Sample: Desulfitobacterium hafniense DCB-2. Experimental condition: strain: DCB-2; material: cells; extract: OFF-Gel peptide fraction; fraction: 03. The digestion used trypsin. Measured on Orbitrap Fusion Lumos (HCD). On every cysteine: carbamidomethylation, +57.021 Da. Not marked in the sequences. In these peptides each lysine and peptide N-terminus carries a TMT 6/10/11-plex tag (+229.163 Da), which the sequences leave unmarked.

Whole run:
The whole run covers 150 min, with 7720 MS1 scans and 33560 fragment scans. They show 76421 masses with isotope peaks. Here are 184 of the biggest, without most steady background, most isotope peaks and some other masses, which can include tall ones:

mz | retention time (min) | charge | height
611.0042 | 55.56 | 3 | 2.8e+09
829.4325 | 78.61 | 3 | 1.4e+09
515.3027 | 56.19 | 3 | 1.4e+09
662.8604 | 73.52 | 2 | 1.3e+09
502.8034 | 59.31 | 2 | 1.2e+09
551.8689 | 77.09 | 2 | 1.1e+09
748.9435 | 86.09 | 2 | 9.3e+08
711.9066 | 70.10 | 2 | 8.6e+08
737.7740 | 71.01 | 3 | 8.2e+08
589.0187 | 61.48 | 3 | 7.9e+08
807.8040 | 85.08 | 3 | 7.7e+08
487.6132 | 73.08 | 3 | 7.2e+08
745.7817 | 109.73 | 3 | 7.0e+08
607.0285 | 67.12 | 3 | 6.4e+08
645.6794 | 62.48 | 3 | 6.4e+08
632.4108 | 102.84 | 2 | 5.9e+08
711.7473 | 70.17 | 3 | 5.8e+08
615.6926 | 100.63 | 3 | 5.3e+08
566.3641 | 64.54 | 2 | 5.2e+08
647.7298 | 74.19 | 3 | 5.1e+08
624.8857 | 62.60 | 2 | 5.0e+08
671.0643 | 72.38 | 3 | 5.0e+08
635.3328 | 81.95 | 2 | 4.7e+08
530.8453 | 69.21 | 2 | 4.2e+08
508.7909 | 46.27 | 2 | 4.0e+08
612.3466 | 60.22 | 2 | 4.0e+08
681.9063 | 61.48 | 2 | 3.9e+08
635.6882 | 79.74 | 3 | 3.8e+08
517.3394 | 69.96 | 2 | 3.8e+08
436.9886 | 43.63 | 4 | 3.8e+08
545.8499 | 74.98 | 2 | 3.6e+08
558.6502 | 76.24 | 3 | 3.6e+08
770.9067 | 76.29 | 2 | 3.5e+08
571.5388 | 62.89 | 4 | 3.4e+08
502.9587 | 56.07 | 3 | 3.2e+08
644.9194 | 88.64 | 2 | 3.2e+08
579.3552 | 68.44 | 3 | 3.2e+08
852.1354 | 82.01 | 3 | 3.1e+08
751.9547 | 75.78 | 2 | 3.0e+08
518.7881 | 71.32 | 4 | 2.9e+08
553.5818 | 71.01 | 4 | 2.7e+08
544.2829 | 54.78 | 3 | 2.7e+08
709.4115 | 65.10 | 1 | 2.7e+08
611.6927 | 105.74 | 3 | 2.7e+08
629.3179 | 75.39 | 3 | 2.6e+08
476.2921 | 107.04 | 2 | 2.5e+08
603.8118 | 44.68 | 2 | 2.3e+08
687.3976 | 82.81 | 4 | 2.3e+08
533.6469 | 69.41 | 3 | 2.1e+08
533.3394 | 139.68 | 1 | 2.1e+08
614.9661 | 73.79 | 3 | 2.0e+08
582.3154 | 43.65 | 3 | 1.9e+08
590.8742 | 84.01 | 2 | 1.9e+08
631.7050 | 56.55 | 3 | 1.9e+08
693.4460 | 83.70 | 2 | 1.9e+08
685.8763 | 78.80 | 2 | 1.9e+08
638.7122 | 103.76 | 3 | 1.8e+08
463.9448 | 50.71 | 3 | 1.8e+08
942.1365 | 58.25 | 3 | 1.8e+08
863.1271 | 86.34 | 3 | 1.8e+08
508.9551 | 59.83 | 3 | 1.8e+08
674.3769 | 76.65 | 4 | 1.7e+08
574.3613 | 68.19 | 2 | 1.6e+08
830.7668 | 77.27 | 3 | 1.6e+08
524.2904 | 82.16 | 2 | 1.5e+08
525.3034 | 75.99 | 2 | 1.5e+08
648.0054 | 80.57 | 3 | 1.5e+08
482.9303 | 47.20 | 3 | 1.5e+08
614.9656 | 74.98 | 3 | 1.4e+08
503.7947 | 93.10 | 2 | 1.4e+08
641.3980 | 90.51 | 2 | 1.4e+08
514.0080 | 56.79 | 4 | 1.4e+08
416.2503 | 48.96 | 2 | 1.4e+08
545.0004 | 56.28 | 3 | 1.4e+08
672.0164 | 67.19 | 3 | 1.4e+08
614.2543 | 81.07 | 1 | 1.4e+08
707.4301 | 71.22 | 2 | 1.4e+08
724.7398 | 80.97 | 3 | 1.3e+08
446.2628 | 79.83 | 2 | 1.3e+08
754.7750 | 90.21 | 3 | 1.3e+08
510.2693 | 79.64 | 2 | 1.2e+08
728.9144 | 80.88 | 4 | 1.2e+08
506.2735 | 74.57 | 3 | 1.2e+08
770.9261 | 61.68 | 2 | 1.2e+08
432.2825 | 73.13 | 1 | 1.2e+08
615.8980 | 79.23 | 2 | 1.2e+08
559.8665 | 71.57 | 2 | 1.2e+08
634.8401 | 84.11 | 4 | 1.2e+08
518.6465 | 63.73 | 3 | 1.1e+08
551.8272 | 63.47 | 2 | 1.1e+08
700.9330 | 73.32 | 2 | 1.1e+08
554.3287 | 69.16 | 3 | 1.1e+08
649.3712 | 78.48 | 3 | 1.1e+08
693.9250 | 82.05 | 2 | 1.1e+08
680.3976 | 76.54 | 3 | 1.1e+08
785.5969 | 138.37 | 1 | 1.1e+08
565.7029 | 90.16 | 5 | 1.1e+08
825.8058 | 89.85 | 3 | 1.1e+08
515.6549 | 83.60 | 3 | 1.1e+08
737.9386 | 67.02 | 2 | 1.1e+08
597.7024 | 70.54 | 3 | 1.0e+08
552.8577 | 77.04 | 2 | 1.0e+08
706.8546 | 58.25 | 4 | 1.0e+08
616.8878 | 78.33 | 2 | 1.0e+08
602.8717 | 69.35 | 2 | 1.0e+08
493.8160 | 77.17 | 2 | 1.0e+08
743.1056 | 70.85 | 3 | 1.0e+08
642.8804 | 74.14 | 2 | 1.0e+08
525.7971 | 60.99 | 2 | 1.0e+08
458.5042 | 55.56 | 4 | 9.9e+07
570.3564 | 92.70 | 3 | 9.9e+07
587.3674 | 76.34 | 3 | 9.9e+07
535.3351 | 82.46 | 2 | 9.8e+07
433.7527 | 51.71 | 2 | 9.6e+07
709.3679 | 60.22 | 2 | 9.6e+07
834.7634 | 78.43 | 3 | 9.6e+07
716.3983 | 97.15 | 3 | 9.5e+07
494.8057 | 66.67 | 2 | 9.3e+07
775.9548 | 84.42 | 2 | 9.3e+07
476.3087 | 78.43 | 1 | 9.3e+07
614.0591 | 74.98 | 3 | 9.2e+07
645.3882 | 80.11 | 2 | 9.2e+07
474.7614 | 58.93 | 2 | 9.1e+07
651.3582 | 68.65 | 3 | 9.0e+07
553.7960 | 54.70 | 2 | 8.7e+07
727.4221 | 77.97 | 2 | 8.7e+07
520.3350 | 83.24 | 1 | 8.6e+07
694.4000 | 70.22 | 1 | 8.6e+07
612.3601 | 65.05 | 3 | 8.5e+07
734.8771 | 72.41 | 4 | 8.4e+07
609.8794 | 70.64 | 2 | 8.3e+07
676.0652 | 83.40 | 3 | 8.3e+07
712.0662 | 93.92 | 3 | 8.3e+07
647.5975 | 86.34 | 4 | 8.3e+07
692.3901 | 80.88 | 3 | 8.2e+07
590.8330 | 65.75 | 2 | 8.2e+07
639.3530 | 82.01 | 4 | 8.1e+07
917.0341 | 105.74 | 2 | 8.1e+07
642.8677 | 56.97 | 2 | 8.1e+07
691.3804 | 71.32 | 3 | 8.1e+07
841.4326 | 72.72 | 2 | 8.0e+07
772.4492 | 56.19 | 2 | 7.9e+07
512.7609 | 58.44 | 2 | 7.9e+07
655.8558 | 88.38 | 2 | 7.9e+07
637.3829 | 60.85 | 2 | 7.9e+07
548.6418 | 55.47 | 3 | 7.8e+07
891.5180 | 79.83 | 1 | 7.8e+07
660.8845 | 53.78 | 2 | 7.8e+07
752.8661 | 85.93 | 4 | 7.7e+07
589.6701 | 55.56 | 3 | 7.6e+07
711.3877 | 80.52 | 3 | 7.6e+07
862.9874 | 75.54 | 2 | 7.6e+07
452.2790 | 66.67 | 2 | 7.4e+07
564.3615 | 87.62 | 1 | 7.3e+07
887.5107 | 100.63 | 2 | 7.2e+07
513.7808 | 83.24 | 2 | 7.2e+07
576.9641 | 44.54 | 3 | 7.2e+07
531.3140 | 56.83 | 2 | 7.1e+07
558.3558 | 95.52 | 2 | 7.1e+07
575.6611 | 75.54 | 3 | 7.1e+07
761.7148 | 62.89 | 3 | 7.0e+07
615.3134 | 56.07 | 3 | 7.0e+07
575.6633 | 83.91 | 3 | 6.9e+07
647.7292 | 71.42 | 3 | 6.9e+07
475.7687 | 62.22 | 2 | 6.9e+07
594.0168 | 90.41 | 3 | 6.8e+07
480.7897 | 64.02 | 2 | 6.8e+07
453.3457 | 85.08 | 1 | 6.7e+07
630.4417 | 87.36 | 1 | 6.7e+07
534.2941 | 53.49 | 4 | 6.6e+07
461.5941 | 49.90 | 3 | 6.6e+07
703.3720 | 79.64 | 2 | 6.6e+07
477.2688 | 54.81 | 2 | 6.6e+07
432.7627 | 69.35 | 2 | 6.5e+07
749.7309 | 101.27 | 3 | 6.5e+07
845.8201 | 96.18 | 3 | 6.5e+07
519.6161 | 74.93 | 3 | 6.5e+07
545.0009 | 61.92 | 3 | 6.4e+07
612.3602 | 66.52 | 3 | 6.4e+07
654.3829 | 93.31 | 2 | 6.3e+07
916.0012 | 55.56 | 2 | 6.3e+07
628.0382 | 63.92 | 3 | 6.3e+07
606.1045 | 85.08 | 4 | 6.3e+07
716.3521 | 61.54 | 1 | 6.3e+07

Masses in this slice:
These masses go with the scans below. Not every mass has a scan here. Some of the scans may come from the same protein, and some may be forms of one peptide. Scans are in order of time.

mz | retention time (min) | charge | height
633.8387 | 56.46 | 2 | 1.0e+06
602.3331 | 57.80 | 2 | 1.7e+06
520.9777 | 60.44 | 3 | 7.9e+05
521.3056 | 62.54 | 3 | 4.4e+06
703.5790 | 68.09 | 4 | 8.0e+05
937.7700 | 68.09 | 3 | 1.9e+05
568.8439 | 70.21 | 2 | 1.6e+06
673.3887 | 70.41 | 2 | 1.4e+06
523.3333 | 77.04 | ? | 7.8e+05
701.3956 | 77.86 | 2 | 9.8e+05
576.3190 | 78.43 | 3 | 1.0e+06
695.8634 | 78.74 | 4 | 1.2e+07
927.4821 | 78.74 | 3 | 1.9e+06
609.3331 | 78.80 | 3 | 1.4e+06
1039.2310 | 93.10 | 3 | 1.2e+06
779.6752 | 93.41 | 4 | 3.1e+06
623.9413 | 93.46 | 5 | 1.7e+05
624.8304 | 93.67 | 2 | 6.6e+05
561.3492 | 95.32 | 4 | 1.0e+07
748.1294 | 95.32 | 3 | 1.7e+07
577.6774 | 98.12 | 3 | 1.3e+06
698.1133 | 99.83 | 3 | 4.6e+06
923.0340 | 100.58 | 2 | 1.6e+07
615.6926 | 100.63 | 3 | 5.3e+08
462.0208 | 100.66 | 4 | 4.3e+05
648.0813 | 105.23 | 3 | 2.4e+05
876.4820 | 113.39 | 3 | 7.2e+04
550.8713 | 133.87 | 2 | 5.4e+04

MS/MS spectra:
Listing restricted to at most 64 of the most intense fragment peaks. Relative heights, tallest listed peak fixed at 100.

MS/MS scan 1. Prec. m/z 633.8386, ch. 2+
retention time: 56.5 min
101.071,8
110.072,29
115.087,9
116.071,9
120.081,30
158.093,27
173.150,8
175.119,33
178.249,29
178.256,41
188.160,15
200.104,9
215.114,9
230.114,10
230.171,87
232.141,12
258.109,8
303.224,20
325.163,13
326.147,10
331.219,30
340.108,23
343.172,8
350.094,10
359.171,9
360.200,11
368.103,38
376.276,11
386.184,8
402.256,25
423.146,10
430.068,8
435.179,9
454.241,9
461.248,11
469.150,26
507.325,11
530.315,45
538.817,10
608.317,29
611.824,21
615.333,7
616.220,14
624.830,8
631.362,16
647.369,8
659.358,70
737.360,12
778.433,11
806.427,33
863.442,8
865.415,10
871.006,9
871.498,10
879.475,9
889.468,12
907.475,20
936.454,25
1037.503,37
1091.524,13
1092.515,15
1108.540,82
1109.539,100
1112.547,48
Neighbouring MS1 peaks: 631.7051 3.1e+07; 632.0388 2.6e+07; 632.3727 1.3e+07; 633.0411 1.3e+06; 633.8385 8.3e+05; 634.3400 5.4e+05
Call: TAQEFTQGR
How sure: 0.99
Next best: none in contention
Source protein: UDP-N-acetylmuramoyl-L-alanyl-D-glutamate--2,6-diaminopimelate ligase (murE, B8FT61)
Peaks accounted for: 175.119 = y1 +R, 232.141 = y2 +G, 360.200 = y3 +Q, 461.248 = y4 +T, 608.317 = y5 +F, 737.360 = y6 +E, 865.415 = y7 +Q, 936.454 = y8 +A, 331.219 = b1 +T, 402.256 = b2 +A, 530.315 = b3 +Q, 659.358 = b4 +E, 806.427 = b5 +F, 907.475 = b6 +T, 158.093 = y1-NH3, 215.114 = y2-NH3, 343.172 = y3-NH3, 889.468 = b6-H2O, 303.224 = a1, 631.362 = a4, 778.433 = a5, 879.475 = a6, 624.830 = p-H2O++, 101.071 = Imm-Q, 120.081 = Imm-F, 230.171 = intact tag

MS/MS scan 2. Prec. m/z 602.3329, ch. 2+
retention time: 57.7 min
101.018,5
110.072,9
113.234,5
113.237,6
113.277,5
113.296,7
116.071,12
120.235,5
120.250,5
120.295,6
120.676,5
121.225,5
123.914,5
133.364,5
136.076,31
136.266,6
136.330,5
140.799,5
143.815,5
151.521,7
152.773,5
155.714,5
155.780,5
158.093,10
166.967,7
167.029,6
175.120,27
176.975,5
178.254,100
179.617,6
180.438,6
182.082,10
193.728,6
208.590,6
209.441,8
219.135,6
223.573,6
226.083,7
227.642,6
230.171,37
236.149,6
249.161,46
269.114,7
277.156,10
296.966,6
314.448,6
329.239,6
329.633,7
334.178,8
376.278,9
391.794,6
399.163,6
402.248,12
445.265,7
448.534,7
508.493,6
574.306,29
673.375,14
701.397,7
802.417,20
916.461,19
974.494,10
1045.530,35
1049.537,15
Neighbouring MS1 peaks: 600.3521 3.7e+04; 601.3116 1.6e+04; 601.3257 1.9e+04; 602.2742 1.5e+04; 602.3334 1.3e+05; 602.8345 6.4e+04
Call: GGTEVENLR
How sure: 0.98
Next best: none in contention
Source protein: Small ribosomal subunit protein uS3 (rpsC, B8G1X2)
Peaks accounted for: 175.120 = y1 +R, 402.248 = y3 +NL, 445.265 = b3 +GGT, 574.306 = b4 +E, 673.375 = b5 +V, 802.417 = b6 +E, 916.461 = b7 +N, 158.093 = y1-NH3, 230.171 = intact tag

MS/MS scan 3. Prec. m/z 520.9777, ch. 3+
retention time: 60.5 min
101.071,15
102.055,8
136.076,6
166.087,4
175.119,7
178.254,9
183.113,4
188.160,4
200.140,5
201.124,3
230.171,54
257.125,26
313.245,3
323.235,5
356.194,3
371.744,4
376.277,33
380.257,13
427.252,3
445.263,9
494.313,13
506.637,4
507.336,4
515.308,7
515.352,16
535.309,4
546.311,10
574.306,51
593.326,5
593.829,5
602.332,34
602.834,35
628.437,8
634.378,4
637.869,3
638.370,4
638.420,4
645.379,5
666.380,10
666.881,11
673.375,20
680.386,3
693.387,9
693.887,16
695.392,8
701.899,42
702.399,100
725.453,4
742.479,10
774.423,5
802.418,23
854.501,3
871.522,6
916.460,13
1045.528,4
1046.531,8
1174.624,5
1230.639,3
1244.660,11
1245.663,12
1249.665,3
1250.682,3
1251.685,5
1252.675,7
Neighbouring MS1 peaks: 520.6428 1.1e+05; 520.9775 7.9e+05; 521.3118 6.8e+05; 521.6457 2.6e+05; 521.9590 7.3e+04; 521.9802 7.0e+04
Compared with scan 2, the neutral mass is about 357.26 Da heavier. The peaks in common include scan 2's b3, b4, b5, b6 and b7.
Call: GGTEVENLRK
How sure: 0.99
Next best: none in contention
Source protein: Small ribosomal subunit protein uS3 (rpsC, B8G1X2)
Peaks accounted for: 376.277 = y1 +K, 323.235 = y3++ +LR, 380.257 = y4++ +N, 494.313 = y6++ +VE, 637.869 = y9++ +GTE, 445.263 = b3 +GGT, 574.306 = b4 +E, 673.375 = b5 +V, 802.418 = b6 +E, 916.460 = b7 +N, 593.326 = b9++ +LR, 515.352 = y2-NH3, 628.437 = y3-NH3, 742.479 = y4-NH3, 371.744 = y4-NH3++, 871.522 = y5-NH3, 427.252 = b3-H2O, 546.311 = a4, 645.379 = a5, 774.423 = a6, 102.055 = Imm-E, 230.171 = intact tag, 593.829 = b9++ isotope, 638.370 = y9++ isotope

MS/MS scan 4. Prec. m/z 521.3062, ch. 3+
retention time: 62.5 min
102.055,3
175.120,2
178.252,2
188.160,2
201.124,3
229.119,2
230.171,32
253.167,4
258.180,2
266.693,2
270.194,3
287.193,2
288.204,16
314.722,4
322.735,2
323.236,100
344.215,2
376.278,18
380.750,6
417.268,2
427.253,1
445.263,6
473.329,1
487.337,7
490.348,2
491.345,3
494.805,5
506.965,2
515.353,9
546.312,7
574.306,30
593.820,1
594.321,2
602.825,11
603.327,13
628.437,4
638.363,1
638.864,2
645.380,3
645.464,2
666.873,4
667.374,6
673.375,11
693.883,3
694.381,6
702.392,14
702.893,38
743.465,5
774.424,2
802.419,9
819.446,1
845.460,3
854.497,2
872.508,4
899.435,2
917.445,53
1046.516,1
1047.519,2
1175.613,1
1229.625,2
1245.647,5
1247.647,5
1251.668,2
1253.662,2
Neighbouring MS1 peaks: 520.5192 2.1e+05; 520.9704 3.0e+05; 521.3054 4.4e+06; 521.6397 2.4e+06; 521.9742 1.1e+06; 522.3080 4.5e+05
Against scan 3, this peptide measures about 0.99 Da heavier. The peaks in common include that scan's b3, b4, b5, b6, y1 and y3++. Shifted by that mass, divided by the ion's charge: that scan's b7 to 917.445, b9++ to 593.820, y4++ to 380.750, y6++ to 494.805, y9++ to 638.363.
Call: GGTEVEN[Deamidated]LRK
How sure: 0.99
Next best: none in contention
Source protein: Small ribosomal subunit protein uS3 (rpsC, B8G1X2)
Peaks accounted for: 376.278 = y1 +K, 266.693 = y2++ +R, 645.464 = y3 +L, 323.236 = y3++, 380.750 = y4++ +N[Deamidated], 494.805 = y6++ +VE, 638.363 = y9++ +GTE, 287.193 = b1 +G, 344.215 = b2 +G, 445.263 = b3 +T, 574.306 = b4 +E, 673.375 = b5 +V, 802.419 = b6 +E, 917.445 = b7 +N[Deamidated], 593.820 = b9++ +LR, 515.353 = y2-NH3, 258.180 = y2-NH3++, 628.437 = y3-NH3, 314.722 = y3-NH3++, 743.465 = y4-NH3, 872.508 = y5-NH3, 427.253 = b3-H2O, 899.435 = b7-H2O, 417.268 = a3, 546.312 = a4, 645.380 = a5, 774.424 = a6, 201.124 = int. EV-CO, 229.119 = int. EV, 270.194 = int. LR, 102.055 = Imm-E, 230.171 = intact tag, 638.864 = y9++ isotope

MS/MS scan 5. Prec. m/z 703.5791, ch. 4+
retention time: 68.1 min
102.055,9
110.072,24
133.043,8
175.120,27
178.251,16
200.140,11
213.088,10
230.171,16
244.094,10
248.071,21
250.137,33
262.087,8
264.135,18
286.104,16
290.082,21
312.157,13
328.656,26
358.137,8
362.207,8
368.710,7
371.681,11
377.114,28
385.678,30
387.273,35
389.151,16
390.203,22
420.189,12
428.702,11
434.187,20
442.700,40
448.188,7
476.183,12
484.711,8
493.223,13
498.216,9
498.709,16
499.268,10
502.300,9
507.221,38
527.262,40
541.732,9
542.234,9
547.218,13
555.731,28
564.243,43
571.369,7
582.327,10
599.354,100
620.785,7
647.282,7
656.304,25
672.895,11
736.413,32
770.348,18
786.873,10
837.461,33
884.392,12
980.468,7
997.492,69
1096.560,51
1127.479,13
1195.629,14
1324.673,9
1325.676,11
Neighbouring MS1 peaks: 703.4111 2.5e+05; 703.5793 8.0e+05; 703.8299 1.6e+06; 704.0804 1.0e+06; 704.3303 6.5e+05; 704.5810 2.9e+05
Call: CHENNENISCEVVCTHPDVIR
How sure: 0.99
Next best: none in contention
Source protein: Transcriptional regulator, ArsR family (Dhaf_0928, B8FYA4)
Peaks accounted for: 175.120 = y1 +R, 387.273 = y3 +VI, 502.300 = y4 +D, 599.354 = y5 +P, 736.413 = y6 +H, 368.710 = y6++, 837.461 = y7 +T, 997.492 = y8 +C, 1096.560 = y9 +V, 1195.629 = y10 +V, 1324.673 = y11 +E, 390.203 = b1 +C, 527.262 = b2 +H, 264.135 = b2++, 656.304 = b3 +E, 328.656 = b3++, 770.348 = b4 +N, 385.678 = b4++, 884.392 = b5 +N, 442.700 = b5++, 507.221 = b6++ +E, 1127.479 = b7 +N, 564.243 = b7++, 620.785 = b8++ +I, 582.327 = y5-NH3, 980.468 = y8-NH3, 434.187 = b5-NH3++, 498.216 = b6-H2O++, 498.709 = b6-NH3++, 555.731 = b7-NH3++, 362.207 = a1, 499.268 = a2, 213.088 = int. PD, 244.094 = int. EN, 248.071 = int. SC, 262.087 = int. CT, 290.082 = int. CE, 312.157 = int. PDV, 358.137 = int. ENN, 377.114 = int. SCE, 389.151 = int. CEV, 476.183 = int. SCEV, 102.055 = Imm-E, 110.072 = Imm-H, 133.043 = Imm-C(cam), 230.171 = intact tag, 1325.676 = y11 isotope

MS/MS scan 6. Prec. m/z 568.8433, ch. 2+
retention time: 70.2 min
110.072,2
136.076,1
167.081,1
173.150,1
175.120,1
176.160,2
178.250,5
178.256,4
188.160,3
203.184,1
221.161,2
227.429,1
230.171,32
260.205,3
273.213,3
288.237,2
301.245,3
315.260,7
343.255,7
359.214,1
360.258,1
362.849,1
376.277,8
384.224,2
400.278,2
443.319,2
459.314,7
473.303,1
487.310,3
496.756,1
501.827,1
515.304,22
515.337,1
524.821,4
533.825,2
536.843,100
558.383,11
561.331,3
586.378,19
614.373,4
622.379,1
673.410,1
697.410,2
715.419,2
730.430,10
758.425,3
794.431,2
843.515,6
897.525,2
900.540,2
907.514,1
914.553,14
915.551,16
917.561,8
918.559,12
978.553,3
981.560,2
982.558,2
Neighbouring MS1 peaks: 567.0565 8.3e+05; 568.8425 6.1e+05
Call: IGYTRAAR
How sure: 0.35
Next best: none in contention
Source protein: Cell divisionFtsK/SpoIIIE (Dhaf_3131, B8G093), if the peptide is right
Peaks accounted for: 175.120 = y1 +R, 473.303 = y4 +RAA, 794.431 = y7 +GYT, 343.255 = b1 +I, 400.278 = b2 +G, 315.260 = a1, 136.076 = Imm-Y, 230.171 = intact tag

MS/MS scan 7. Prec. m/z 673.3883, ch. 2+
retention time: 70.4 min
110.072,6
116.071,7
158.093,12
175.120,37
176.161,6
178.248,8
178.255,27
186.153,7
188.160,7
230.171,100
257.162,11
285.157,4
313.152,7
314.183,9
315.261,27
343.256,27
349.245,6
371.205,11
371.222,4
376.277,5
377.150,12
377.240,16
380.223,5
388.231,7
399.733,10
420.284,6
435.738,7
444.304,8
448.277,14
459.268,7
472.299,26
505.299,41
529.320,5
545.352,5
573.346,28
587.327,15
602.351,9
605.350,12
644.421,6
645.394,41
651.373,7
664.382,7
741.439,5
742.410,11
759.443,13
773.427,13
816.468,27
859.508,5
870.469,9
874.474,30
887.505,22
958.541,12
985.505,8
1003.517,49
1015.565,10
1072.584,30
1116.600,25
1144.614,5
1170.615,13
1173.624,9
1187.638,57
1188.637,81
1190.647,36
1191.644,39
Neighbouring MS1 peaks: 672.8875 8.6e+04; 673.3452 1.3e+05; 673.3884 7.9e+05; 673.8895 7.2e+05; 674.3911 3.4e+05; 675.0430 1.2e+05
Call: LETVSGAAGGVR
How sure: 0.99
Next best: none in contention
Source protein: Purine operon repressor, PurR (Dhaf_0089, B8FY53)
Peaks accounted for: 175.120 = y1 +R, 388.231 = y4 +GGV, 459.268 = y5 +A, 587.327 = y7 +GA, 773.427 = y9 +VS, 874.474 = y10 +T, 1003.517 = y11 +E, 343.256 = b1 +L, 472.299 = b2 +E, 573.346 = b3 +T, 759.443 = b5 +VS, 816.468 = b6 +G, 887.505 = b7 +A, 958.541 = b8 +A, 1015.565 = b9 +G, 1072.584 = b10 +G, 158.093 = y1-NH3, 257.162 = y2-NH3, 314.183 = y3-NH3, 371.205 = y4-NH3, 985.505 = y11-H2O, 741.439 = b5-H2O, 315.261 = a1, 444.304 = a2, 545.352 = a3, 859.508 = a7, 664.382 = p-H2O++, 285.157 = int. AGGV, 230.171 = intact tag

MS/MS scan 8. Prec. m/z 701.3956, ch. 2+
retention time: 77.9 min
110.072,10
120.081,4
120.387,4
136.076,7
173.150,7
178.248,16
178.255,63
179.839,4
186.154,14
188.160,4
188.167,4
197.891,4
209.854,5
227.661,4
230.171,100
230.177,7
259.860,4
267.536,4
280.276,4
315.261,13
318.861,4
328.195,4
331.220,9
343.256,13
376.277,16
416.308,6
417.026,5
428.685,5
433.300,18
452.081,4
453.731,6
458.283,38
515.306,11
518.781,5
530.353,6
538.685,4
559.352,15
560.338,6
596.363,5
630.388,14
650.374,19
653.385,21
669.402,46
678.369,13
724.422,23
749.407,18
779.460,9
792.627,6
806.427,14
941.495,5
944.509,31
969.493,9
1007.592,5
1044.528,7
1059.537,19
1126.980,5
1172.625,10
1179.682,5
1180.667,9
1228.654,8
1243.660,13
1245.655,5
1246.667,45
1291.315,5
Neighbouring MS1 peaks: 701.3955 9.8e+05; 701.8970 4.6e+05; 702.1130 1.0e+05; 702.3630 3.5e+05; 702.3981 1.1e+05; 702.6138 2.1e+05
Call: LDGYAGYGK
How sure: 0.99
Next best: none in contention
Source protein: Chain A, iron Centre cytochrome c protein (Dhaf_3269, B8G2D7)
Peaks accounted for: 376.277 = y1 +K, 433.300 = y2 +G, 596.363 = y3 +Y, 653.385 = y4 +G, 724.422 = y5 +A, 944.509 = y7 +GY, 1059.537 = y8 +D, 343.256 = b1 +L, 458.283 = b2 +D, 515.306 = b3 +G, 678.369 = b4 +Y, 749.407 = b5 +A, 806.427 = b6 +G, 969.493 = b7 +Y, 315.261 = a1, 650.374 = a4, 941.495 = a7, 136.076 = Imm-Y, 230.171 = intact tag

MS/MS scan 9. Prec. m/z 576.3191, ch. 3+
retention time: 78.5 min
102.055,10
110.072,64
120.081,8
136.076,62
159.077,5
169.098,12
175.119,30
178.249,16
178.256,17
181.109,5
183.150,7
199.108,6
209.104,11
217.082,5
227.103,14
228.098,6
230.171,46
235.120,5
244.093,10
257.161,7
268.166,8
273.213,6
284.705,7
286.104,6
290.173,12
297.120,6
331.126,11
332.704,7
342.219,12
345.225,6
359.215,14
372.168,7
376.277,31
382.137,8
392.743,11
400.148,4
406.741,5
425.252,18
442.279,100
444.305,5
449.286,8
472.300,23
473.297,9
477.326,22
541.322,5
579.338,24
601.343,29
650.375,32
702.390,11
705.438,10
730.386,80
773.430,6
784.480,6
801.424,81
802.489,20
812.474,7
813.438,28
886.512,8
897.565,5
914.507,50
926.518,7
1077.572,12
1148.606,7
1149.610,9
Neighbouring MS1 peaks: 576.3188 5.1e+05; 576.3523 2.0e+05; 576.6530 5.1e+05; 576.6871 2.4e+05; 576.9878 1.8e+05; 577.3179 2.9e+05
Call: EIEEALYAHPAVR
How sure: 0.99
Next best: none in contention
Source protein: AMP-dependent synthetase and ligase (Dhaf_3638, B8FQW8)
Peaks accounted for: 175.119 = y1 +R, 345.225 = y3 +AV, 442.279 = y4 +P, 579.338 = y5 +H, 290.173 = y5++, 650.375 = y6 +A, 813.438 = y7 +Y, 926.518 = y8 +L, 359.215 = b1 +E, 472.300 = b2 +I, 601.343 = b3 +E, 730.386 = b4 +E, 801.424 = b5 +A, 914.507 = b6 +L, 1077.572 = b7 +Y, 1148.606 = b8 +A, 257.161 = y2-NH3, 425.252 = y4-NH3, 444.305 = a2, 702.390 = a4, 773.430 = a5, 886.512 = a6, 169.098 = int. PA, 181.109 = int. AH-CO, 209.104 = int. AH, 235.120 = int. HP, 268.166 = int. PAV, 372.168 = int. YAH, 102.055 = Imm-E, 110.072 = Imm-H, 136.076 = Imm-Y, 230.171 = intact tag, 1149.610 = b8 isotope

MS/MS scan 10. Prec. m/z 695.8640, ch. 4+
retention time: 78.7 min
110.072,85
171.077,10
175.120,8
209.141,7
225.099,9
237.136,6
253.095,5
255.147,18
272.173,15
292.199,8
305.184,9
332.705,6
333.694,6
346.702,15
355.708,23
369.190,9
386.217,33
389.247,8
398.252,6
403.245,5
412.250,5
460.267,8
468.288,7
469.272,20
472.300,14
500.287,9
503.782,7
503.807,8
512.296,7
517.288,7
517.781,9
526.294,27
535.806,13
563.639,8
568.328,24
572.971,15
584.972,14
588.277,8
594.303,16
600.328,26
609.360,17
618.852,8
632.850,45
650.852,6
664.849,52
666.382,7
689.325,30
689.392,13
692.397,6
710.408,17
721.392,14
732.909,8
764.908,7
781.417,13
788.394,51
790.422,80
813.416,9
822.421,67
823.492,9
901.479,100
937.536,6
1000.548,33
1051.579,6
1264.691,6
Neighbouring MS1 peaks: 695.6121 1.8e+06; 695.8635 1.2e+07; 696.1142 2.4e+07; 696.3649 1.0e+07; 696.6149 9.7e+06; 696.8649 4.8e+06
Call: RPQM[Oxidation]GAIAEELSDHVIVTSDNPR
How sure: 0.99
Next best: none in contention
Source protein: UDP-N-acetylmuramoyl-L-alanyl-D-glutamate--2,6-diaminopimelate ligase (murE, B8FT61)
Peaks accounted for: 175.120 = y1 +R, 272.173 = y2 +P, 386.217 = y3 +N, 588.277 = y5 +SD, 689.325 = y6 +T, 788.394 = y7 +V, 901.479 = y8 +I, 1000.548 = y9 +V, 500.287 = b7++, 535.806 = b8++ +A, 600.328 = b9++ +E, 664.849 = b10++ +E, 721.392 = b11++ +L, 764.908 = b12++ +S, 822.421 = b13++ +D, 594.303 = b14+++ +H, 255.147 = y2-NH3, 369.190 = y3-NH3, 1264.691 = b10-CH4SO, 813.416 = b13-H2O++, 209.141 = int. HV-CO, 225.099 = int. DH-CO, 237.136 = int. HV, 253.095 = int. DH, 110.072 = Imm-H

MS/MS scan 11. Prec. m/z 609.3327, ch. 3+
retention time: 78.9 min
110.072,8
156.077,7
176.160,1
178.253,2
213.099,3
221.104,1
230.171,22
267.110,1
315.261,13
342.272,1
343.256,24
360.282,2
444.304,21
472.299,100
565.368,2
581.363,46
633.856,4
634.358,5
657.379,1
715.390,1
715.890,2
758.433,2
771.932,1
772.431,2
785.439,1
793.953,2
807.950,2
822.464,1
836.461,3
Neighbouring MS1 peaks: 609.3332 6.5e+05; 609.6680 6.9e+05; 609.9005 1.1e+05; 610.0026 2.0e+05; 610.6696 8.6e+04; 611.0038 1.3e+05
Call: GLQEAGIRPDYLAGH
How sure: 0.90
Next best: none in contention
Source protein: Malonyl CoA-acyl carrier protein transacylase (Dhaf_3818, B8FRS4)
Peaks accounted for: 156.077 = y1 +H, 213.099 = y2 +G, 657.379 = b4, 785.439 = b6 +AG, 633.856 = b10++, 715.390 = b11++ +Y, 771.932 = b12++ +L, 110.072 = Imm-H, 230.171 = intact tag, 634.358 = b10++ isotope

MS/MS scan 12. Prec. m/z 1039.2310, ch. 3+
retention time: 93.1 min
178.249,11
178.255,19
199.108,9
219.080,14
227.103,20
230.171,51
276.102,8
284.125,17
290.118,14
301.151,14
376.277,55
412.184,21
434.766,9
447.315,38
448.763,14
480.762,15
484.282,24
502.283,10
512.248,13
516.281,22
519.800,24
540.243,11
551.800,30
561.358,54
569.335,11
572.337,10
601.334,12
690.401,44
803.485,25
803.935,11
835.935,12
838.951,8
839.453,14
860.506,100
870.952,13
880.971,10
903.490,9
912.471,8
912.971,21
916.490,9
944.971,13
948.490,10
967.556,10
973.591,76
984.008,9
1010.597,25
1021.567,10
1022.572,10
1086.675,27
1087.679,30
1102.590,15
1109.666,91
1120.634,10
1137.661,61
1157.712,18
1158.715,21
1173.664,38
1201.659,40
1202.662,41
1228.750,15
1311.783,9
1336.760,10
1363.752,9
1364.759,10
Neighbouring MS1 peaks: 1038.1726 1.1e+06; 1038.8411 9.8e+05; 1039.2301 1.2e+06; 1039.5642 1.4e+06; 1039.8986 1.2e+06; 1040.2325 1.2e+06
Call: RGELM[Oxidation]QAAVPEGQGAM[Oxidation]AAILGLENAK
How sure: 0.99
Next best: none in contention
Source protein: Malonyl CoA-acyl carrier protein transacylase (Dhaf_3818, B8FRS4)
Peaks accounted for: 376.277 = y1 +K, 447.315 = y2 +A, 561.358 = y3 +N, 690.401 = y4 +E, 803.485 = y5 +L, 860.506 = y6 +G, 973.591 = y7 +L, 1086.675 = y8 +I, 1157.712 = y9 +A, 1228.750 = y10 +A, 572.337 = b3 +RGE, 480.762 = b6++ +LM[Oxidation]Q, 516.281 = b7++ +A, 1102.590 = b8 +A, 551.800 = b8++, 1201.659 = b9 +V, 601.334 = b9++, 870.952 = b15++, 1311.783 = y11-CH4SO, 967.556 = b7-CH4SO, 1137.661 = b9-CH4SO, 1363.752 = b11-CH4SO, 1173.664 = a9, 199.108 = int. PE-CO, 219.080 = int. AM[Oxidation], 227.103 = int. PE, 276.102 = int. M[Oxidation]Q, 284.125 = int. PEG, 290.118 = int. AM[Oxidation]A, 412.184 = int. PEGQ, 540.243 = int. PEGQGA, 230.171 = intact tag, 1087.679 = y8 isotope, 1158.715 = y9 isotope, 1202.662 = b9 isotope, 1364.759 = b11-CH4SO isotope

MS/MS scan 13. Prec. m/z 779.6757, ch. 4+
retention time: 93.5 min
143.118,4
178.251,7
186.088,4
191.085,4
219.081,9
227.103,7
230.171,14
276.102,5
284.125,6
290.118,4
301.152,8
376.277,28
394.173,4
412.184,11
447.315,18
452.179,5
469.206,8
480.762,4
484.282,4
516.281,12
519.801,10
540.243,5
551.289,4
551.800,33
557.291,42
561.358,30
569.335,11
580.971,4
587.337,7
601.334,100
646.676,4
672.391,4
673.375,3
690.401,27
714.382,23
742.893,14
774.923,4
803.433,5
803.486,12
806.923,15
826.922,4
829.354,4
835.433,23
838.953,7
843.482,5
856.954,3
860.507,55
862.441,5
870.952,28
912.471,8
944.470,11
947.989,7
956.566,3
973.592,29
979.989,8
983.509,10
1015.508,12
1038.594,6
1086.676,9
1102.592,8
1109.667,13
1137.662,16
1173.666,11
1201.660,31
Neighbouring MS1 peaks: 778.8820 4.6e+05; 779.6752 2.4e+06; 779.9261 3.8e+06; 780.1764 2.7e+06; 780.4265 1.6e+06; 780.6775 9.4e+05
The same neutral mass as scan 12, at another charge and at about the same time. Recurring here: that scan's y1, y2, y3, y4, y5, y6, y7 and y8.
Call: RGELM[Oxidation]QAAVPEGQGAM[Oxidation]AAILGLENAK
How sure: 0.99
Next best: none in contention
Source protein: Malonyl CoA-acyl carrier protein transacylase (Dhaf_3818, B8FRS4)
Peaks accounted for: 376.277 = y1 +K, 447.315 = y2 +A, 561.358 = y3 +N, 690.401 = y4 +E, 803.486 = y5 +L, 860.507 = y6 +G, 973.592 = y7 +L, 1086.676 = y8 +I, 480.762 = b6++, 516.281 = b7++ +A, 1102.592 = b8 +A, 551.800 = b8++, 1201.660 = b9 +V, 601.334 = b9++, 714.382 = b11++ +PE, 742.893 = b12++ +G, 806.923 = b13++ +Q, 835.433 = b14++ +G, 870.952 = b15++ +A, 944.470 = b16++ +M[Oxidation], 979.989 = b17++ +A, 1015.508 = b18++ +A, 672.391 = y4-H2O, 673.375 = y4-NH3, 843.482 = y6-NH3, 956.566 = y7-NH3, 1038.594 = b8-CH4SO, 1137.662 = b9-CH4SO, 826.922 = b14-NH3++, 862.441 = b15-NH3++, 1173.666 = a9, 186.088 = int. GQ, 191.085 = int. AM[Oxidation]-CO, 219.081 = int. AM[Oxidation], 227.103 = int. PE, 276.102 = int. M[Oxidation]Q, 284.125 = int. PEG, 290.118 = int. AM[Oxidation]A, 412.184 = int. PEGQ, 469.206 = int. PEGQG, 540.243 = int. PEGQGA, 230.171 = intact tag

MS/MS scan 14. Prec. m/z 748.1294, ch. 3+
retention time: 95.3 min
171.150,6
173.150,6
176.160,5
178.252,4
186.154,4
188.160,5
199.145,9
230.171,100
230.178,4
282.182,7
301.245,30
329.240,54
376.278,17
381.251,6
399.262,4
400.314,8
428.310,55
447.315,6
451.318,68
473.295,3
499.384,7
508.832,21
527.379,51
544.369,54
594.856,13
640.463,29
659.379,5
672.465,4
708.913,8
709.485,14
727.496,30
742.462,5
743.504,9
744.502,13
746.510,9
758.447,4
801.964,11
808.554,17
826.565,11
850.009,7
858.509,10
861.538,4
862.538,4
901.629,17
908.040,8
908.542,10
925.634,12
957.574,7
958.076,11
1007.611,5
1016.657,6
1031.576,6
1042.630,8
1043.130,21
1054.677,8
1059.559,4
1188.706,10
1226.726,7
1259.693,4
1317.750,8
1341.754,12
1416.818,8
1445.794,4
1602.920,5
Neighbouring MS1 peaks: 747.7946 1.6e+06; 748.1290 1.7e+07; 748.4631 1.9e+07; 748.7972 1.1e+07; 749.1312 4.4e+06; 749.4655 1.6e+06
Call: VVVLSVVEGDDKPAK
How sure: 0.99
Next best: none in contention
Source protein: Hydrogenase accessory protein HypB (Dhaf_4943, B8G0K0)
Peaks accounted for: 376.278 = y1 +K, 447.315 = y2 +A, 544.369 = y3 +P, 901.629 = y4 +K, 451.318 = y4++, 1016.657 = y5 +D, 508.832 = y5++, 1188.706 = y7 +GD, 594.856 = y7++, 1317.750 = y8 +E, 659.379 = y8++, 1416.818 = y9 +V, 708.913 = y9++, 758.447 = y10++ +V, 1602.920 = y11 +S, 801.964 = y11++, 858.509 = y12++ +L, 908.040 = y13++ +V, 957.574 = y14++ +V, 329.240 = b1 +V, 428.310 = b2 +V, 527.379 = b3 +V, 640.463 = b4 +L, 727.496 = b5 +S, 826.565 = b6 +V, 925.634 = b7 +V, 1054.677 = b8 +E, 1226.726 = b10 +GD, 1341.754 = b11 +D, 850.009 = b12++ +K, 709.485 = b5-H2O, 808.554 = b6-H2O, 301.245 = a1, 400.314 = a2, 499.384 = a3, 742.462 = p-NH3+++, 171.150 = int. VV-CO, 199.145 = int. VV, 399.262 = int. VVLS, 473.295 = int. DK, 230.171 = intact tag, 908.542 = y13++ isotope, 958.076 = y14++ isotope

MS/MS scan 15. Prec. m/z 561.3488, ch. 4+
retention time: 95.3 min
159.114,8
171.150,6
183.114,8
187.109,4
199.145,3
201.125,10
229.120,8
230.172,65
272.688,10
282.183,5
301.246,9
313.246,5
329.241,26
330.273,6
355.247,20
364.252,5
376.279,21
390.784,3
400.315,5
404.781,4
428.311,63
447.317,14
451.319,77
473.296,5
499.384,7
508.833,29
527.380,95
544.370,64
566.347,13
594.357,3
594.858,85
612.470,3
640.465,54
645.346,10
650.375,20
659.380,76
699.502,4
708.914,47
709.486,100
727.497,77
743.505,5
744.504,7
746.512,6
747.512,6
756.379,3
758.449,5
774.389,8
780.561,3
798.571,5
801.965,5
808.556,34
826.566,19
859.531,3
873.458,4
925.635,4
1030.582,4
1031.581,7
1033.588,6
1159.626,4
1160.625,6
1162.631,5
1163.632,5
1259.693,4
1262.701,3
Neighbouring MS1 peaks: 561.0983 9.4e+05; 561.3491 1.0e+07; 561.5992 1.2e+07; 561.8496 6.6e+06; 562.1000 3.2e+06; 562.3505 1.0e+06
The same neutral mass as scan 14, at another charge and at about the same time. Shared peaks include that scan's y3, y4++, y5++, y7++, y8++, y9++, y10++ and y11++.
Call: VVVLSVVEGDDKPAK
How sure: 0.99
Next best: none in contention
Source protein: Hydrogenase accessory protein HypB (Dhaf_4943, B8G0K0)
Peaks accounted for: 376.279 = y1 +K, 447.317 = y2 +A, 544.370 = y3 +P, 272.688 = y3++, 451.319 = y4++ +K, 508.833 = y5++ +D, 566.347 = y6++ +D, 594.858 = y7++ +G, 659.380 = y8++ +E, 708.914 = y9++ +V, 758.449 = y10++ +V, 801.965 = y11++ +S, 329.241 = b1 +V, 428.311 = b2 +V, 527.380 = b3 +V, 640.465 = b4 +L, 727.497 = b5 +S, 826.566 = b6 +V, 925.635 = b7 +V, 650.375 = y8-H2O++, 709.486 = b5-H2O, 808.556 = b6-H2O, 301.246 = a1, 400.315 = a2, 499.384 = a3, 612.470 = a4, 699.502 = a5, 798.571 = a6, 159.114 = int. SV-CO, 171.150 = int. VV-CO, 183.114 = int. LS-H2O, 187.109 = int. SV, 199.145 = int. VV, 201.125 = int. LS, 229.120 = int. VE, 473.296 = int. DK, 645.346 = int. GDDK, 230.172 = intact tag

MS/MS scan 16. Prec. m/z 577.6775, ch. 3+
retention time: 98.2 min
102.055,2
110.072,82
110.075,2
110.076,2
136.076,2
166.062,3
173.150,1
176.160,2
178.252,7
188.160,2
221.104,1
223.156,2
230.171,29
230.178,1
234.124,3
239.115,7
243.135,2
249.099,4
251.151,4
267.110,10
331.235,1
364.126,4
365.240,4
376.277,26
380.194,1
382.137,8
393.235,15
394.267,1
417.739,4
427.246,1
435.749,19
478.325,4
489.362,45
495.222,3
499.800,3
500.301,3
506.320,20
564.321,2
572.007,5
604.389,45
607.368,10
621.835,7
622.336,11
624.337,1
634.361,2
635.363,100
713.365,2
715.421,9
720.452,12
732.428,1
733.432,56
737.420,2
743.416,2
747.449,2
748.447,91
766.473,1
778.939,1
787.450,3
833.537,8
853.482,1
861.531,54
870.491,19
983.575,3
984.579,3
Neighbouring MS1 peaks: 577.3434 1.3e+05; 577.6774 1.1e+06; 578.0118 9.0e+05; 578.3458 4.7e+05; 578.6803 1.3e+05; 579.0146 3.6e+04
Call: YLELLHEDLK
How sure: 0.99
Next best: none in contention
Source protein: Small ribosomal subunit protein uS3 (rpsC, B8G1X2)
Peaks accounted for: 376.277 = y1 +K, 489.362 = y2 +L, 604.389 = y3 +D, 733.432 = y4 +E, 870.491 = y5 +H, 435.749 = y5++, 983.575 = y6 +L, 393.235 = b1 +Y, 506.320 = b2 +L, 635.363 = b3 +E, 748.447 = b4 +L, 861.531 = b5 +L, 499.800 = b6++ +H, 564.321 = b7++ +E, 621.835 = b8++ +D, 715.421 = y4-H2O, 365.240 = a1, 478.325 = a2, 607.368 = a3, 720.452 = a4, 833.537 = a5, 572.007 = p-NH3+++, 223.156 = int. LH-CO, 239.115 = int. HE-CO, 243.135 = int. LE, 249.099 = int. HE-H2O, 251.151 = int. LH, 267.110 = int. HE, 364.126 = int. HED-H2O, 380.194 = int. LHE, 382.137 = int. HED, 495.222 = int. LHED, 102.055 = Imm-E, 110.072 = Imm-H, 136.076 = Imm-Y, 230.171 = intact tag, 500.301 = b6++ isotope, 984.579 = y6 isotope

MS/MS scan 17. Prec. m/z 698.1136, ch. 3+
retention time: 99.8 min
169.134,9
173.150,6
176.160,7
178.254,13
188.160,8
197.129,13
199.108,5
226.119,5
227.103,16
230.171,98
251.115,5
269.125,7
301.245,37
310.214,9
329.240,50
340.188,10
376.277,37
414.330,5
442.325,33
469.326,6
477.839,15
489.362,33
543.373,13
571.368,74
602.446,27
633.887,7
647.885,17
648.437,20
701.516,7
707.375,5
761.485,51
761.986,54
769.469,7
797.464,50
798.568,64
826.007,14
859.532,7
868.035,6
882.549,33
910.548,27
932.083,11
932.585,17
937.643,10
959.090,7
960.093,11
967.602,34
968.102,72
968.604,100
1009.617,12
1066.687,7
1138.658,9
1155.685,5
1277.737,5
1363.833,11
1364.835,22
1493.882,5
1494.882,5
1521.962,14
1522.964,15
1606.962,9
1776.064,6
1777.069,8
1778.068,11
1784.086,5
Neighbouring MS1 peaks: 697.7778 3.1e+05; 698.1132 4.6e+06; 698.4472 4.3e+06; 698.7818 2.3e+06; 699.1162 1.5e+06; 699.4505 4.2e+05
Call: VLEPELVERPVIIK
How sure: 0.99
Next best: none in contention
Source protein: Cell divisionFtsK/SpoIIIE (Dhaf_3131, B8G093)
Peaks accounted for: 376.277 = y1 +K, 489.362 = y2 +I, 602.446 = y3 +I, 701.516 = y4 +V, 798.568 = y5 +P, 477.839 = y6++ +R, 648.437 = y9++ +LVE, 1521.962 = y11 +PE, 761.485 = y11++, 826.007 = y12++ +E, 882.549 = y13++ +L, 329.240 = b1 +V, 442.325 = b2 +L, 571.368 = b3 +E, 797.464 = b5 +PE, 910.548 = b6 +L, 1009.617 = b7 +V, 1138.658 = b8 +E, 647.885 = b9++ +R, 937.643 = y6-NH3, 469.326 = y6-NH3++, 1066.687 = y7-NH3, 1277.737 = b9-NH3, 301.245 = a1, 414.330 = a2, 543.373 = a3, 769.469 = a5, 169.134 = int. PV-CO, 197.129 = int. PV, 199.108 = int. EP-CO, 227.103 = int. EP, 310.214 = int. PVI, 340.188 = int. LEP, 230.171 = intact tag, 761.986 = y11++ isotope, 1522.964 = y11 isotope

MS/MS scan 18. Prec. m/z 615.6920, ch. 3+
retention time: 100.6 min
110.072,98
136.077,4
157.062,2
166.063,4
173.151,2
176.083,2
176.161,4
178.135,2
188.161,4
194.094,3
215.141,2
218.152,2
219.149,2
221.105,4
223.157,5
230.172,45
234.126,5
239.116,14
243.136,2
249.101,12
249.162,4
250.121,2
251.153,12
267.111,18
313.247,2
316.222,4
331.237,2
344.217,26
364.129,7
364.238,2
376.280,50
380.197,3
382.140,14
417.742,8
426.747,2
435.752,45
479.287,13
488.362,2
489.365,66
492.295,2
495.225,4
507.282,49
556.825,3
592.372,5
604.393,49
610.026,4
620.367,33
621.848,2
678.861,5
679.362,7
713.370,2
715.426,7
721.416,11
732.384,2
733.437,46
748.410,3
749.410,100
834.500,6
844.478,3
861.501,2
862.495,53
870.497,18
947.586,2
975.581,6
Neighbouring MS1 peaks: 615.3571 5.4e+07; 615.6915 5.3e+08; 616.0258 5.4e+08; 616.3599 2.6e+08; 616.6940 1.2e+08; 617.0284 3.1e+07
Relative to scan 16, this peptide measures about 114.04 Da heavier. Recurring here: that scan's y1, y2, y3, y4, y5 and y5++. Moved by the same mass: scan 16's b1 to 507.282 (b2 here), b2 to 620.367 (b3 here), b3 to 749.410 (b4 here), b4 to 862.495 (b5 here), b5 to 975.581 (b6 here).
Call: NYLELLHEDLK
How sure: 0.99
Next best: none in contention
Source protein: Small ribosomal subunit protein uS3 (rpsC, B8G1X2)
Peaks accounted for: 376.280 = y1 +K, 489.365 = y2 +L, 604.393 = y3 +D, 733.437 = y4 +E, 870.497 = y5 +H, 435.752 = y5++, 492.295 = y6++ +L, 344.217 = b1 +N, 507.282 = b2 +Y, 620.367 = b3 +L, 749.410 = b4 +E, 862.495 = b5 +L, 975.581 = b6 +L, 556.825 = b7++ +H, 678.861 = b9++ +ED, 715.426 = y4-H2O, 426.747 = y5-H2O++, 732.384 = b4-NH3, 844.478 = b5-H2O, 316.222 = a1, 479.287 = a2, 592.372 = a3, 721.416 = a4, 834.500 = a5, 947.586 = a6, 215.141 = int. LE-CO, 223.157 = int. LH-CO, 239.116 = int. HE-CO, 243.136 = int. LE, 249.101 = int. HE-H2O, 251.153 = int. LH, 267.111 = int. HE, 364.129 = int. HED-H2O, 364.238 = int. LLH, 380.197 = int. LHE, 382.140 = int. HED, 495.225 = int. LHED, 110.072 = Imm-H, 136.077 = Imm-Y, 230.172 = intact tag, 679.362 = b9++ isotope

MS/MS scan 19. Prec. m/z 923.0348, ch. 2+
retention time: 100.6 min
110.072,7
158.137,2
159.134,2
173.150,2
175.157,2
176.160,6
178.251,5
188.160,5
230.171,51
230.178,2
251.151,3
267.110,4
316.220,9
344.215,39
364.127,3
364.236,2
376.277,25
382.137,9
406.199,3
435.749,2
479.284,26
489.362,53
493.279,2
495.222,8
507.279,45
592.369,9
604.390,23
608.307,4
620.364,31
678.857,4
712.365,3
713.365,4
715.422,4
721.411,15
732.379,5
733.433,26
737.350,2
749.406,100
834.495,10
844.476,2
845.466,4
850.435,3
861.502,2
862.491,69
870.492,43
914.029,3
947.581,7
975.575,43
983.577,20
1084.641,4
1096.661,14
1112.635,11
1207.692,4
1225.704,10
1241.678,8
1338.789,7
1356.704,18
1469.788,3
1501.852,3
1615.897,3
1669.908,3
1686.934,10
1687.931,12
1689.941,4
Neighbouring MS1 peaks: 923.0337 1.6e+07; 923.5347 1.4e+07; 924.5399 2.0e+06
Same neutral mass as scan 18, in a different charge state and at about the same time. The peaks in common include scan 18's b6, b9++, y1, y2, y3, y4, y5 and y5++.
Call: NYLELLHEDLK
How sure: 0.99
Next best: none in contention
Source protein: Small ribosomal subunit protein uS3 (rpsC, B8G1X2)
Peaks accounted for: 376.277 = y1 +K, 489.362 = y2 +L, 604.390 = y3 +D, 733.433 = y4 +E, 870.492 = y5 +H, 435.749 = y5++, 983.577 = y6 +L, 1096.661 = y7 +L, 1225.704 = y8 +E, 1338.789 = y9 +L, 1501.852 = y10 +Y, 344.215 = b1 +N, 507.279 = b2 +Y, 620.364 = b3 +L, 749.406 = b4 +E, 862.491 = b5 +L, 975.575 = b6 +L, 1112.635 = b7 +H, 1241.678 = b8 +E, 1356.704 = b9 +D, 678.857 = b9++, 1469.788 = b10 +L, 715.422 = y4-H2O, 1207.692 = y8-H2O, 732.379 = b4-NH3, 844.476 = b5-H2O, 845.466 = b5-NH3, 316.220 = a1, 479.284 = a2, 592.369 = a3, 721.411 = a4, 834.495 = a5, 947.581 = a6, 1084.641 = a7, 914.029 = p-H2O++, 251.151 = int. LH, 267.110 = int. HE, 364.127 = int. HED-H2O, 364.236 = int. LLH, 382.137 = int. HED, 406.199 = int. YLE, 493.279 = int. ELLH, 495.222 = int. LHED, 110.072 = Imm-H, 230.171 = intact tag

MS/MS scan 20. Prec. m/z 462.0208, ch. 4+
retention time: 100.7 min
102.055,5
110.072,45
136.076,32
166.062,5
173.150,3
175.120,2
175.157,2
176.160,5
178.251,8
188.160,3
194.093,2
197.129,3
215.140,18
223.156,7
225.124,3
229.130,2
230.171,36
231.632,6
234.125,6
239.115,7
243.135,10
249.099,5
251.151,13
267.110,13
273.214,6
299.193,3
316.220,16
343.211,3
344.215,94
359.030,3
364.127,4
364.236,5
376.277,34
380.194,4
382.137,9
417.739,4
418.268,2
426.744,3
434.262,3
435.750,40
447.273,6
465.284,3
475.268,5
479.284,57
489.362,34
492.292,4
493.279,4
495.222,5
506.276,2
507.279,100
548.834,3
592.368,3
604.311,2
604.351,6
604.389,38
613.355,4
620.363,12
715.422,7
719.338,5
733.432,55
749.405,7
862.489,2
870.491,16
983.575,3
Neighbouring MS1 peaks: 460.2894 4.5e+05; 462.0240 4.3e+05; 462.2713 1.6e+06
Same neutral mass as scan 18, in a different charge state and at about the same time. Shared peaks include scan 18's b5, y1, y2, y3, y4, y5, y5++ and y6++.
Call: NYLELLHEDLK
How sure: 0.99
Next best: none in contention
Source protein: Small ribosomal subunit protein uS3 (rpsC, B8G1X2)
Peaks accounted for: 376.277 = y1 +K, 489.362 = y2 +L, 604.389 = y3 +D, 733.432 = y4 +E, 870.491 = y5 +H, 435.750 = y5++, 983.575 = y6 +L, 492.292 = y6++, 548.834 = y7++ +L, 613.355 = y8++ +E, 344.215 = b1 +N, 507.279 = b2 +Y, 620.363 = b3 +L, 749.405 = b4 +E, 862.489 = b5 +L, 715.422 = y4-H2O, 426.744 = y5-H2O++, 604.351 = y8-H2O++, 316.220 = a1, 479.284 = a2, 592.368 = a3, 215.140 = int. LE-CO, 223.156 = int. LH-CO, 225.124 = int. LE-H2O, 239.115 = int. HE-CO, 243.135 = int. LE, 249.099 = int. HE-H2O, 251.151 = int. LH, 267.110 = int. HE, 364.127 = int. HED-H2O, 364.236 = int. LLH, 380.194 = int. LHE, 382.137 = int. HED, 493.279 = int. ELLH, 495.222 = int. LHED, 102.055 = Imm-E, 110.072 = Imm-H, 136.076 = Imm-Y, 230.171 = intact tag

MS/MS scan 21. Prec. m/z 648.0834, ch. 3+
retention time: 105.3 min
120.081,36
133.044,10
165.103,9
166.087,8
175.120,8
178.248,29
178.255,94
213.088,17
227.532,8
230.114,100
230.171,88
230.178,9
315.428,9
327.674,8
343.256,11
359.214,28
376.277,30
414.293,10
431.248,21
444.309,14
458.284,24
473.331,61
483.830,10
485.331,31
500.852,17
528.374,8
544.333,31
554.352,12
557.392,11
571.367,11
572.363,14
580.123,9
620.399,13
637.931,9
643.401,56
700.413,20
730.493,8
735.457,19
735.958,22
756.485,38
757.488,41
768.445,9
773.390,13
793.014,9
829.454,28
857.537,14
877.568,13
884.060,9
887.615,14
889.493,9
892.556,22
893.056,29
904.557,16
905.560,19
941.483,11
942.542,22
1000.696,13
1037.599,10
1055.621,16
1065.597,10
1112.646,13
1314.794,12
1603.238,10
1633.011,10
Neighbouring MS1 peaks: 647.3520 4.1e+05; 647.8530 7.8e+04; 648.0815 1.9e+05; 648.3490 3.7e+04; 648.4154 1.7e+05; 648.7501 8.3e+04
Call: EVLEELLGKPK
How sure: 0.99
Next best: none in contention
Source protein: Polysaccharide deacetylase (Dhaf_3615, B8FQU5)
Peaks accounted for: 376.277 = y1 +K, 473.331 = y2 +P, 887.615 = y4 +GK, 444.309 = y4++, 1000.696 = y5 +L, 500.852 = y5++, 557.392 = y6++ +L, 359.214 = b1 +E, 458.284 = b2 +V, 571.367 = b3 +L, 700.413 = b4 +E, 829.454 = b5 +E, 942.542 = b6 +L, 1055.621 = b7 +L, 1112.646 = b8 +G, 735.457 = b9++ +K, 528.374 = int. LGK, 230.171 = intact tag, 735.958 = b9++ isotope

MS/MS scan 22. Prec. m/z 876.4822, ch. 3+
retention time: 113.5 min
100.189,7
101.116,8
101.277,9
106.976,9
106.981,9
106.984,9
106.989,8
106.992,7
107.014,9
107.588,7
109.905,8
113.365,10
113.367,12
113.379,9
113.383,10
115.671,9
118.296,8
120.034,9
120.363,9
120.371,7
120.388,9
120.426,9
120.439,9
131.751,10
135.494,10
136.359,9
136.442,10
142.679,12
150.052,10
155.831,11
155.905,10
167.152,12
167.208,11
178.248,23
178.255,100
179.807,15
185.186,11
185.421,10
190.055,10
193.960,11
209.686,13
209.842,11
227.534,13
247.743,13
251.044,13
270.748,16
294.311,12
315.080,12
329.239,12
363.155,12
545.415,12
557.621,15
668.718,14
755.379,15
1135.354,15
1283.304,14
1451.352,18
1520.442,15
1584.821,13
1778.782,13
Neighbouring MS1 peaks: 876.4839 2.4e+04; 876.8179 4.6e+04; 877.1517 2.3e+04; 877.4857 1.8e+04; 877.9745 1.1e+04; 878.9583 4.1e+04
Call: no reliable match

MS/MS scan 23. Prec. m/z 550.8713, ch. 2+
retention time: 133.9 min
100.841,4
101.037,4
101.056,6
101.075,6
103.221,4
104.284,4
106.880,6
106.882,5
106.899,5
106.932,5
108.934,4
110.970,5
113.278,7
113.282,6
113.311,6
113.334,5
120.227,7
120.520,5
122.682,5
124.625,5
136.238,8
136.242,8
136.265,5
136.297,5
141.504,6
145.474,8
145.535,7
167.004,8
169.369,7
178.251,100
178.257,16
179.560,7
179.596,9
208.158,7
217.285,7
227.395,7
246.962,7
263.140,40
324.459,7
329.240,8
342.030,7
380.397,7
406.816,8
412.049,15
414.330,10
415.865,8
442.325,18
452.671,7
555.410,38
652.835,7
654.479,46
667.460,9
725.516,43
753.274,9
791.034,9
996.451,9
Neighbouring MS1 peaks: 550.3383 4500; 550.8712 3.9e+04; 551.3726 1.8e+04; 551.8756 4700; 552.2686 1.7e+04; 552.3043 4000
Call: VLLVAIPF
How sure: 0.99
Next best: none in contention
Source protein: Tfp pilus assembly protein ATPase PilM-like protein (Dhaf_3549, B8FQA6)
Peaks accounted for: 263.140 = y2 +PF, 329.240 = b1 +V, 442.325 = b2 +L, 555.410 = b3 +L, 654.479 = b4 +V, 725.516 = b5 +A, 414.330 = a2

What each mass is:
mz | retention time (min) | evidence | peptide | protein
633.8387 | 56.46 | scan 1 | TAQEFTQGR | murE
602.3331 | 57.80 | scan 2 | GGTEVENLR | rpsC
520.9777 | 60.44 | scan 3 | GGTEVENLRK | rpsC
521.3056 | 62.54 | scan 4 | GGTEVEN[Deamidated]LRK | rpsC
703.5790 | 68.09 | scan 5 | CHENNENISCEVVCTHPDVIR | Transcriptional regulator, ArsR family (B8FYA4)
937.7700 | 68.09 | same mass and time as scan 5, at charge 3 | CHENNENISCEVVCTHPDVIR | Transcriptional regulator, ArsR family (B8FYA4)
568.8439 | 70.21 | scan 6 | IGYTRAAR (only a guess) | Cell divisionFtsK/SpoIIIE (B8G093), if the peptide is right
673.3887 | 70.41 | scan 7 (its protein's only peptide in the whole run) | LETVSGAAGGVR | Purine operon repressor, PurR (B8FY53) (rests on one peptide)
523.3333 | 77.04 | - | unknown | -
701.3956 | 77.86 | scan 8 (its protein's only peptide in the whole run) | LDGYAGYGK | Chain A, iron Centre cytochrome c protein (B8G2D7) (rests on one peptide)
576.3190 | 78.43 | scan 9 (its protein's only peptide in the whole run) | EIEEALYAHPAVR | AMP-dependent synthetase and ligase (B8FQW8) (rests on one peptide)
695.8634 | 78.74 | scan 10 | RPQM[Oxidation]GAIAEELSDHVIVTSDNPR | murE
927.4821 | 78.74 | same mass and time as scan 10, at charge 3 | RPQM[Oxidation]GAIAEELSDHVIVTSDNPR | murE
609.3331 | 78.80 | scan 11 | GLQEAGIRPDYLAGH | Malonyl CoA-acyl carrier protein transacylase (B8FRS4)
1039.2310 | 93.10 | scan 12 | RGELM[Oxidation]QAAVPEGQGAM[Oxidation]AAILGLENAK | Malonyl CoA-acyl carrier protein transacylase (B8FRS4)
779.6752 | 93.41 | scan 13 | RGELM[Oxidation]QAAVPEGQGAM[Oxidation]AAILGLENAK | Malonyl CoA-acyl carrier protein transacylase (B8FRS4)
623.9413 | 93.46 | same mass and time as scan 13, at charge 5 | RGELM[Oxidation]QAAVPEGQGAM[Oxidation]AAILGLENAK | Malonyl CoA-acyl carrier protein transacylase (B8FRS4)
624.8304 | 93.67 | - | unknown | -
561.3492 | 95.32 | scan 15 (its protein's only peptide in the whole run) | VVVLSVVEGDDKPAK | Hydrogenase accessory protein HypB (B8G0K0) (rests on one peptide)
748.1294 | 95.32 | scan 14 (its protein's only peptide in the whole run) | VVVLSVVEGDDKPAK | Hydrogenase accessory protein HypB (B8G0K0) (rests on one peptide)
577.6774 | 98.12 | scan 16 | YLELLHEDLK | rpsC
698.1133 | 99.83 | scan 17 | VLEPELVERPVIIK | Cell divisionFtsK/SpoIIIE (B8G093)
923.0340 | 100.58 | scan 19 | NYLELLHEDLK | rpsC
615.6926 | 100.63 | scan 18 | NYLELLHEDLK | rpsC
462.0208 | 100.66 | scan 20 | NYLELLHEDLK | rpsC
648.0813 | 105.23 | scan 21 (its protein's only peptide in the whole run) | EVLEELLGKPK | Polysaccharide deacetylase (B8FQU5) (rests on one peptide)
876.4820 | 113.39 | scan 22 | unknown | -
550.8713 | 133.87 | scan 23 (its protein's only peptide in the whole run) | VLLVAIPF | Tfp pilus assembly protein ATPase PilM-like protein (B8FQA6) (rests on one peptide)

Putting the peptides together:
- Scans 1 and 10: 2 peptides of UDP-N-acetylmuramoyl-L-alanyl-D-glutamate--2,6-diaminopimelate ligase (murE, B8FT61). These scans cover residues 369-377 and 393-415 of its 495 residues.
- Scans 2, 3, 4, 16, 18, 19 and 20: 4 peptides of Small ribosomal subunit protein uS3 (rpsC, B8G1X2). These scans cover residues 27-37 and 79-88 of its 219 residues.
- Scans 11, 12 and 13: 2 peptides of Malonyl CoA-acyl carrier protein transacylase (Dhaf_3818, B8FRS4). These scans cover residues 75-89 and 115-140 of its 313 residues.